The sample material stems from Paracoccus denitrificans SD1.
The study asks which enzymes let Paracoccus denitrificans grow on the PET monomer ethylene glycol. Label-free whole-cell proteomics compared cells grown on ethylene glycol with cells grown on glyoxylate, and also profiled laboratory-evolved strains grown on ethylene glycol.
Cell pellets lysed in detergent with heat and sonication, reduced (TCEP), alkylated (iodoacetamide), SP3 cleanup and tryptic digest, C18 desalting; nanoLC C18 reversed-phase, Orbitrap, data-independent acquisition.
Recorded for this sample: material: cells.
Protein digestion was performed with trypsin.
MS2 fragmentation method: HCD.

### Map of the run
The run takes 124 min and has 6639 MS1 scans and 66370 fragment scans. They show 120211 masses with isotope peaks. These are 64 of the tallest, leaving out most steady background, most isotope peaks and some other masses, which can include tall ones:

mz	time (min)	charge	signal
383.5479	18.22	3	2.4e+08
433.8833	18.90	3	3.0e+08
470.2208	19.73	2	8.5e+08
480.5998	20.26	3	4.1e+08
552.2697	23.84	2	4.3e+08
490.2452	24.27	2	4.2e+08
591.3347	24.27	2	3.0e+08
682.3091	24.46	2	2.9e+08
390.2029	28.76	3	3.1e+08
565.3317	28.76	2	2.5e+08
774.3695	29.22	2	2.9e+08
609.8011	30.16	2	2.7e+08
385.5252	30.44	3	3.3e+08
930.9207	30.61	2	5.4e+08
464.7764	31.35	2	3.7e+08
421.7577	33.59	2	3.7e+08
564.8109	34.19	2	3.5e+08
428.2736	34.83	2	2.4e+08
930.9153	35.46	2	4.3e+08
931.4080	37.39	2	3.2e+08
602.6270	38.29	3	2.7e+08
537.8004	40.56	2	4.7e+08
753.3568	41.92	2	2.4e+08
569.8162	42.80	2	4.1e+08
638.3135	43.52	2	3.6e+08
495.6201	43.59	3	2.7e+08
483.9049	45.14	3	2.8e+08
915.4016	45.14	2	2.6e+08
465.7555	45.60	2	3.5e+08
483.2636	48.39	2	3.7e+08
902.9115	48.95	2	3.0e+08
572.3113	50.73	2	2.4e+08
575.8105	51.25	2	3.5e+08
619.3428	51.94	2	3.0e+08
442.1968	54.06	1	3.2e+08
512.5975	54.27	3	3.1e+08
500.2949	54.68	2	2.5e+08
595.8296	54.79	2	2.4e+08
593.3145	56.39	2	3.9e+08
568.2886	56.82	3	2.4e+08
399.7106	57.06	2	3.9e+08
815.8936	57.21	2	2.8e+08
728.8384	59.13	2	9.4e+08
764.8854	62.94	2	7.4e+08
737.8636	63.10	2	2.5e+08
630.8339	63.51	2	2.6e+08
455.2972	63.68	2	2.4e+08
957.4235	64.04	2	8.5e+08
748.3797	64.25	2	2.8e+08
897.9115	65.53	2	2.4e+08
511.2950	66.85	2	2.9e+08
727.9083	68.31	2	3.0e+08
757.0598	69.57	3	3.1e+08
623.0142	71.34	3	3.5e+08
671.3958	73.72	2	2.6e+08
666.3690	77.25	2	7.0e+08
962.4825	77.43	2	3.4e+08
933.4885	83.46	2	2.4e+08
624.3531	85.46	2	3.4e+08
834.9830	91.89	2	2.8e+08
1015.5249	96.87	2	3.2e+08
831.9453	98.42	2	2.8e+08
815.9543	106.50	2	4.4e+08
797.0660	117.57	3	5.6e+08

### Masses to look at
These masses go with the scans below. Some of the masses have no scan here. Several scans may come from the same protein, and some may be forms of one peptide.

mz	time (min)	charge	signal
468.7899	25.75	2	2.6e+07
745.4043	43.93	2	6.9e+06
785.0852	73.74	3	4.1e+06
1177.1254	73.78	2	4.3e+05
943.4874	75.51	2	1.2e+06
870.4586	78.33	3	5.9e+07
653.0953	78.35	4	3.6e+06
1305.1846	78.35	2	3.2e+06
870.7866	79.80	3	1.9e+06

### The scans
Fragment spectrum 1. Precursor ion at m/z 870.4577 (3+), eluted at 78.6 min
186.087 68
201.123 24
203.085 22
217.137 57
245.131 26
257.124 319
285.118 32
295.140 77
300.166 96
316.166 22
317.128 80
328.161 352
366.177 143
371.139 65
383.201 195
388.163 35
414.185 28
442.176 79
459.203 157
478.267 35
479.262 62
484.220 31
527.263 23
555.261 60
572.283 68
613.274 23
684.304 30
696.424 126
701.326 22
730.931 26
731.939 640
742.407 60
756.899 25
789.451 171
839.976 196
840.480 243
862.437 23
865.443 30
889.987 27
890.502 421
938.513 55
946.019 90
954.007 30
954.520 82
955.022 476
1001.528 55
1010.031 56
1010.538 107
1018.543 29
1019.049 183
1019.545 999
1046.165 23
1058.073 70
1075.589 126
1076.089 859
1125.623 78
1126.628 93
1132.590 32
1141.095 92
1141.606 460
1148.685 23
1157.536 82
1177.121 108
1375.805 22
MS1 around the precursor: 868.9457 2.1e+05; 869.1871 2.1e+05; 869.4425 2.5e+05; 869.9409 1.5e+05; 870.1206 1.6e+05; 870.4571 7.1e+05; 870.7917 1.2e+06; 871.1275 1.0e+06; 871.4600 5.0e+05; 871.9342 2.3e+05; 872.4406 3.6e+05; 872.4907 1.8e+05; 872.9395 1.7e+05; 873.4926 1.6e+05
Fragment assignments:
y18++	1019.545
y19++	1076.089
y13++	731.939
y17++	955.022
y20++	1141.606
y16++	890.502
b4	328.161
b3	257.124
y15++ 13C	840.480
y15++	839.976
internal-RPE	383.201
y14++	789.451
b5	459.203
y12++	696.424
y21++	1177.121
y18-H2O++	1010.538
a4	300.166
y17-H2O++	946.019
internal-NAM	317.128
b5-NH3	442.176
internal-AN	186.087
b6	572.283
y6	742.407
b6-NH3	555.261
internal-ML-CO	217.137
y8-NH3	938.513
y8++	478.267
internal-ANAM	388.163
y20-H2O++	1132.590
b7-NH3	684.304
internal-ML	245.131
b7	701.326
internal-AM	203.085
internal-AML	316.166
Best candidate: AANAMLEETTDAPILIGRPEVIER
Reliability: 99%

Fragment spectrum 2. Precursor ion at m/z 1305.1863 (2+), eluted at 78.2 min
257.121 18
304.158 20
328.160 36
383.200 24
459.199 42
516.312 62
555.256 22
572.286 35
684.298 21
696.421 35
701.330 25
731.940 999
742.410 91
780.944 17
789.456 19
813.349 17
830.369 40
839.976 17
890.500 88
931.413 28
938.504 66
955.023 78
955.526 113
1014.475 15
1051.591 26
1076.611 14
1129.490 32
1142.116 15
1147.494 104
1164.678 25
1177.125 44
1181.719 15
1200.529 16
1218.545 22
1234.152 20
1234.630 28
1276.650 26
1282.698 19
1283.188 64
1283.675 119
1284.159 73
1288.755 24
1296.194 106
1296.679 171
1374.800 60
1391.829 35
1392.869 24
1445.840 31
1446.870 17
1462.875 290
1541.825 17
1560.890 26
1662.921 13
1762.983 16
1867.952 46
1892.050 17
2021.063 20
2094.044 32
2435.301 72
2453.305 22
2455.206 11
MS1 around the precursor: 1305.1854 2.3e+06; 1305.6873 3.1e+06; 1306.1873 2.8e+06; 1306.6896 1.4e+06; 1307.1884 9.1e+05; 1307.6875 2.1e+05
The same neutral mass as scan 1, in a different charge state and at about the same time. Recurring here: that scan's y6, y12++, y13++, y14++, y15++, y16++, y17++ and y21++.
Fragment assignments:
y13++	731.940
y13	1462.875
p-NH3++	1296.679
y8	955.526
p-H2O++	1296.194
b11	1147.494
y6	742.410
y16++	890.500
y17++	955.023
y8-NH3	938.504
y4	516.312
y12-NH3	1374.800
b18	1867.952
y21++	1177.125
b5	459.199
b8	830.369
b4	328.160
y12	1391.829
b6	572.286
y12++	696.421
b20	2094.044
b11-H2O	1129.490
y13-NH3	1445.840
b9	931.413
y9-NH3	1051.591
y14-NH3	1560.890
b7	701.330
y10-NH3	1164.678
internal-RPE	383.200
b6-NH3	555.256
b12	1218.545
b7-NH3	684.298
y18-NH3	2021.063
y22++	1234.152
y2	304.158
y14++	789.456
b3	257.121
b8-NH3	813.349
y14-NH3++	780.944
y15++	839.976
y16-NH3	1762.983
b12-H2O	1200.529
Best candidate: AANAMLEETTDAPILIGRPEVIER
Reliability: 99%

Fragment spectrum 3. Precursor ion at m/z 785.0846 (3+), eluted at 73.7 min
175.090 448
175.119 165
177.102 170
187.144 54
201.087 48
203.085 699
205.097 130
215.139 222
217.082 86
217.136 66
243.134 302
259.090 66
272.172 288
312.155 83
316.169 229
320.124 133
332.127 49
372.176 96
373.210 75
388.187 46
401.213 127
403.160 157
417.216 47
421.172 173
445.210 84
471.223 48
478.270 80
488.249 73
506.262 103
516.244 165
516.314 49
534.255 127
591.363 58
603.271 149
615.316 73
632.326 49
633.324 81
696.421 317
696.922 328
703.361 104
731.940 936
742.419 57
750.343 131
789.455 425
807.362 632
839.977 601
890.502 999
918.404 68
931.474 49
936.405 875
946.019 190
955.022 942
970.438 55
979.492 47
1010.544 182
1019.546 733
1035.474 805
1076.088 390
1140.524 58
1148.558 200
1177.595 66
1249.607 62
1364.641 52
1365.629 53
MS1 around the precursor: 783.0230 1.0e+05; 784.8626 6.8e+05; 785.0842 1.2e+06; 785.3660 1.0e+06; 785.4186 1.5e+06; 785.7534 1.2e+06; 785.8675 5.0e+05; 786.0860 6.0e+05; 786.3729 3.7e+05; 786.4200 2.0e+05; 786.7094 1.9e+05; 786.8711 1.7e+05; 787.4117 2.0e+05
Compared with scan 1, this peptide measures about 256.12 Da lighter. Recurring here: that scan's y12++, y13++, y14++, y15++, y16++, y17++, y18++ and y19++. Moved by the same mass: that scan's b5 to 203.085 (b2 here), b6 to 316.169 (b3 here), b7 to 445.210 (b4 here).
Fragment assignments:
y16++	890.502
y17++	955.022
y13++	731.940
y18++	1019.546
b2	203.085
y15++	839.977
a2	175.090
y14++	789.455
y19++	1076.088
y12++ 13C	696.922
y12++	696.421
internal-LE	243.134
b3	316.169
internal-LE-CO	215.139
y17-H2O++	946.019
y18-H2O++	1010.544
y1	175.119
internal-LEE	372.176
internal-TD	217.082
b4	445.210
y8++	478.270
internal-EE	259.090
y4	516.314
a4	417.216
Best candidate: AMLEETTDAPILIGRPEVIER
Reliability: 99%

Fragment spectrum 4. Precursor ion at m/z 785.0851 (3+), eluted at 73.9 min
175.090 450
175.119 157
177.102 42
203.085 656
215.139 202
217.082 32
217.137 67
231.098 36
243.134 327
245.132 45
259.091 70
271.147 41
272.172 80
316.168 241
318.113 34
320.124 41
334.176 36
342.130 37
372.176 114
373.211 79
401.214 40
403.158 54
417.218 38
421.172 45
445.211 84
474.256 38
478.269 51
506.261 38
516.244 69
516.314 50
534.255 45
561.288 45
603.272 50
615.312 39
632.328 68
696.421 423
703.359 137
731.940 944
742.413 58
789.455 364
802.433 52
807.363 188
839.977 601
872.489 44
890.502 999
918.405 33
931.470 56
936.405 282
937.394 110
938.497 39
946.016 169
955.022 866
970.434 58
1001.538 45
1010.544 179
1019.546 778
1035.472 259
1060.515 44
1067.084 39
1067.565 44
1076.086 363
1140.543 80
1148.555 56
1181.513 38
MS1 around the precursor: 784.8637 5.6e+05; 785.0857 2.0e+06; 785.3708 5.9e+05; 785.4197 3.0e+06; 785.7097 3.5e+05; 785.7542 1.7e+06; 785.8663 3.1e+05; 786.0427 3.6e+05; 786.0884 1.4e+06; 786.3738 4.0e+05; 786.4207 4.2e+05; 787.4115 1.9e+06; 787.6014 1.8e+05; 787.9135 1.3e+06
Same precursor as scan 3 and at about the same time. Recurring here: that scan's y12++, y13++, y14++, y15++, y16++, y17++, y18++ and y19++.
Fragment assignments:
y16++	890.502
y13++	731.940
y17++	955.022
y18++	1019.546
b2	203.085
y15++	839.977
a2	175.090
y12++	696.421
y14++	789.455
y19++	1076.086
internal-LE	243.134
b3	316.168
internal-LE-CO	215.139
y18-H2O++	1010.544
y17-H2O++	946.016
y1	175.119
internal-LEE	372.176
b4	445.211
internal-EE	259.091
internal-ML-CO	217.137
y6	742.413
y8++	478.269
y4	516.314
internal-ML	245.132
y19-NH3++	1067.565
y8-NH3	938.497
y19-H2O++	1067.084
a4	417.218
internal-ET	231.098
internal-TD	217.082
Best candidate: AMLEETTDAPILIGRPEVIER
Reliability: 99%

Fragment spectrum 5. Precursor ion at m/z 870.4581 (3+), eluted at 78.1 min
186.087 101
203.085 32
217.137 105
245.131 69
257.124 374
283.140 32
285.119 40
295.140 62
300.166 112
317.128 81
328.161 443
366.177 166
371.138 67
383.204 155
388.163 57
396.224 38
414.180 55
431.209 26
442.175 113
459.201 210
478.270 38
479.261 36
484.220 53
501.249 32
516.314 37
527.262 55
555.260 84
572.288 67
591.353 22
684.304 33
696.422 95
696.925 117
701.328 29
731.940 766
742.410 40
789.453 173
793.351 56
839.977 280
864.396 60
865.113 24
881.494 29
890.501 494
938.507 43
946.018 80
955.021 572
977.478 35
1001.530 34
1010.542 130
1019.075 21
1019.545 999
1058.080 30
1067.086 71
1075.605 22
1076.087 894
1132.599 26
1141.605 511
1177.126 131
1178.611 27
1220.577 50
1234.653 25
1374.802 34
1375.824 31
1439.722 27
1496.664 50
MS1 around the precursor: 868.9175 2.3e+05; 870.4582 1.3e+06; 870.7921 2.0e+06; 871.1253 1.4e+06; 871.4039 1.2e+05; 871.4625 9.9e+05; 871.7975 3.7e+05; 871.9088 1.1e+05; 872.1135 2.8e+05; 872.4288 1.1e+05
Same precursor as scan 1. Recurring here: scan 1's y14++, y15++, y16++, y17++, y18++, y19++, y20++ and y21++.
Fragment assignments:
y18++	1019.545
y19++	1076.087
y13++	731.940
y17++	955.021
y20++	1141.605
y16++	890.501
b4	328.161
b3	257.124
y15++	839.977
b5	459.201
y14++	789.453
internal-RPE	383.204
y21++	1177.126
y18-H2O++	1010.542
y12++ 13C	696.925
b5-NH3	442.175
a4	300.166
internal-ML-CO	217.137
internal-AN	186.087
y12++	696.422
b6-NH3	555.260
internal-NAM	317.128
y17-H2O++	946.018
y19-H2O++	1067.086
internal-ML	245.131
b6	572.288
internal-ANAM	388.163
y8-NH3	938.507
y6	742.410
y8++	478.270
y4	516.314
y12-NH3	1374.802
b7-NH3	684.304
internal-AM	203.085
b7	701.328
y20-H2O++	1132.599
a5	431.209
y10++	591.353
Best candidate: AANAMLEETTDAPILIGRPEVIER
Reliability: 99%

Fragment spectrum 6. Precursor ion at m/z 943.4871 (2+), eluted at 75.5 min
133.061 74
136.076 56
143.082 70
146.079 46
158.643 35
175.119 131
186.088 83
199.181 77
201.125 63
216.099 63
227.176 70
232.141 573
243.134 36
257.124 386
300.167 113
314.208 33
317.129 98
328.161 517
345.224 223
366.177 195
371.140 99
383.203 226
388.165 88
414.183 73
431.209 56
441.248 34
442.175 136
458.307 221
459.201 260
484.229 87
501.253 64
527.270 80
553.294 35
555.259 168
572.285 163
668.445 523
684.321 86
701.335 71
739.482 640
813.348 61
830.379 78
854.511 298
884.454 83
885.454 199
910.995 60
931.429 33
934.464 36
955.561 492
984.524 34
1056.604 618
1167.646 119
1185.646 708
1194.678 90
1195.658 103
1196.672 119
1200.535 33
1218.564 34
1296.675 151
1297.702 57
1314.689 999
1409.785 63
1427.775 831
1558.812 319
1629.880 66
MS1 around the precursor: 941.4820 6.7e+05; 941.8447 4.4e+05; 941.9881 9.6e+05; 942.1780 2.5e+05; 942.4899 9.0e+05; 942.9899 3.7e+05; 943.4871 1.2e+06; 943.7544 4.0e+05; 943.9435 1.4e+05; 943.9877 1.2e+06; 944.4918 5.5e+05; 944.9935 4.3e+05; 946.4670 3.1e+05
Compared with scan 1, this peptide measures about 723.39 Da lighter. The peaks in common include scan 1's b3, b4, b5, b6 and b7.
Fragment assignments:
y12	1314.689
y13	1427.775
y11	1185.646
y7	739.482
y10	1056.604
y2	232.141
y6	668.445
b4	328.161
y9	955.561
b3	257.124
y14	1558.812
y8	854.511
b5	459.201
y3	345.224
y4	458.307
b6-NH3	555.259
b6	572.285
y12-H2O	1296.675
b5-NH3	442.175
y1	175.119
y11-H2O	1167.646
a4	300.167
internal-NAM	317.129
internal-ANAM	388.165
internal-AN	186.088
internal-IL-CO	199.181
b7	701.335
b2	143.082
internal-IL	227.176
b8-NH3	813.348
a5	431.209
internal-LE	243.134
Best candidate: AANAMLEETTDAPILIGR
Reliability: 99%

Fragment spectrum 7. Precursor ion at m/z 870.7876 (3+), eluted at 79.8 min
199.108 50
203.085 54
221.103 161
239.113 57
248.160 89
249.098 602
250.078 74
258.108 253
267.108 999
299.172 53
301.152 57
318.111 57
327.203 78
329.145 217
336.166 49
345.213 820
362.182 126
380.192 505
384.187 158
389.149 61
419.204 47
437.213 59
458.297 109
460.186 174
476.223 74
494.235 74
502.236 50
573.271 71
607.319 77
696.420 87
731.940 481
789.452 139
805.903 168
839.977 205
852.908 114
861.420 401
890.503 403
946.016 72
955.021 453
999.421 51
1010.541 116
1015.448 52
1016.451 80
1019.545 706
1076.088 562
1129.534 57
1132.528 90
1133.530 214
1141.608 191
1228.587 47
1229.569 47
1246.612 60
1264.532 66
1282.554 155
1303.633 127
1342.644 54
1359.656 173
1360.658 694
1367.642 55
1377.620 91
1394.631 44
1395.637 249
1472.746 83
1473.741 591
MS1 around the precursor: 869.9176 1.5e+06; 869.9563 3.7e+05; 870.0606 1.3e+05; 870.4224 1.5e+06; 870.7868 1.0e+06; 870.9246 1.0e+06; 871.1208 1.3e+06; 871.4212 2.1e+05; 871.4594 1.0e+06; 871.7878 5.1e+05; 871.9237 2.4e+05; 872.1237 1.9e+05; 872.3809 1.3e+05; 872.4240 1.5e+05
Compared with scan 2, this peptide measures about 0.98 Da heavier. The peaks in common include that scan's y12++, y13++, y14++, y15++, y16++ and y17++. Shifted by that mass: scan 2's b3 to 258.108, b4 to 329.145, b5 to 460.186, b6 to 573.271.
Fragment assignments:
y18++	1019.545
y19++	1076.088
y13++	731.940
y17++	955.021
y16++	890.503
b3	258.108
b4	329.145
y15++	839.977
y20++	1141.608
b5	460.186
y14++	789.452
y18-H2O++	1010.541
y12++	696.420
y17-H2O++	946.016
b6	573.271
internal-AN[Deamidated]AM	389.149
internal-N[Deamidated]AM	318.111
a4	301.152
b10-H2O	1015.448
Best candidate: AAN[Deamidated]AMLEETTDAPILIGRPEVIER
Reliability: 85%

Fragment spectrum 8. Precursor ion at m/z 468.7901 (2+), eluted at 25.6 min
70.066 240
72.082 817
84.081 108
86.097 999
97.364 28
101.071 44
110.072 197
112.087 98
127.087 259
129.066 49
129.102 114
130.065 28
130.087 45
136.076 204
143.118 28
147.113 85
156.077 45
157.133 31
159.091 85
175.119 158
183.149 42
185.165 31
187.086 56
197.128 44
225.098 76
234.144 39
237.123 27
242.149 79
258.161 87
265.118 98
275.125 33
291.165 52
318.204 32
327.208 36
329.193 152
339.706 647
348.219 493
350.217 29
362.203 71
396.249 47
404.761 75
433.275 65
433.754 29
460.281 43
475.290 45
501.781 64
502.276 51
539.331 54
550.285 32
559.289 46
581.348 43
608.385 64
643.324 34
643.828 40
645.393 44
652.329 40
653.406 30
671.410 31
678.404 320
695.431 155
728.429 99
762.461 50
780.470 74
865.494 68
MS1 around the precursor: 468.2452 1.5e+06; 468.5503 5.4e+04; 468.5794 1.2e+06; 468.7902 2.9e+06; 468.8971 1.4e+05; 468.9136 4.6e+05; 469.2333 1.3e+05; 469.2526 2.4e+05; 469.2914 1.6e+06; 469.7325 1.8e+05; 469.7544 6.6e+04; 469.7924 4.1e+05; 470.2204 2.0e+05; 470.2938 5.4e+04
Fragment assignments:
imm. L/I	86.097
y6-NH3++	339.706
y6++	348.219
y6-NH3	678.404
imm. P	70.066
y1	175.119
y6	695.431
y3	329.193
imm. R-NH3	112.087
b3	242.149
y7++	404.761
y8++	433.275
b6	608.385
b8	762.461
b2	129.066
y7-NH3++	396.249
a2	101.071
y5-NH3	581.348
p-NH3++	460.281
Best candidate: AGLPIRPGR
Reliability: 99%

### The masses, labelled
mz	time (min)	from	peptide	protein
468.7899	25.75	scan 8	AGLPIRPGR	Malate dehydrogenase (Oxaloacetate-decarboxylating) (NADP(+))., Phosphate acetyltransferase (A1B472)
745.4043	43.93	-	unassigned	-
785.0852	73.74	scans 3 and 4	AMLEETTDAPILIGRPEVIER	Malate dehydrogenase (Oxaloacetate-decarboxylating) (NADP(+))., Phosphate acetyltransferase (A1B472)
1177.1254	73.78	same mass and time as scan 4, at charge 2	AMLEETTDAPILIGRPEVIER	Malate dehydrogenase (Oxaloacetate-decarboxylating) (NADP(+))., Phosphate acetyltransferase (A1B472)
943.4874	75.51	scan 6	AANAMLEETTDAPILIGR	Malate dehydrogenase (Oxaloacetate-decarboxylating) (NADP(+))., Phosphate acetyltransferase (A1B472)
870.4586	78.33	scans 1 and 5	AANAMLEETTDAPILIGRPEVIER	Malate dehydrogenase (Oxaloacetate-decarboxylating) (NADP(+))., Phosphate acetyltransferase (A1B472)
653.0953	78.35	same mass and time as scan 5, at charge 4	AANAMLEETTDAPILIGRPEVIER	Malate dehydrogenase (Oxaloacetate-decarboxylating) (NADP(+))., Phosphate acetyltransferase (A1B472)
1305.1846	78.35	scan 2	AANAMLEETTDAPILIGRPEVIER	Malate dehydrogenase (Oxaloacetate-decarboxylating) (NADP(+))., Phosphate acetyltransferase (A1B472)
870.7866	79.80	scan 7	AAN[Deamidated]AMLEETTDAPILIGRPEVIER	Malate dehydrogenase (Oxaloacetate-decarboxylating) (NADP(+))., Phosphate acetyltransferase (A1B472)

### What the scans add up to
- Scans 1, 2, 3, 4, 5, 6, 7 and 8: 4 peptides of Malate dehydrogenase (Oxaloacetate-decarboxylating) (NADP(+))., Phosphate acetyltransferase (Pden_2224, A1B472). These scans cover residues 461-484 and 489-497 of its 759 residues.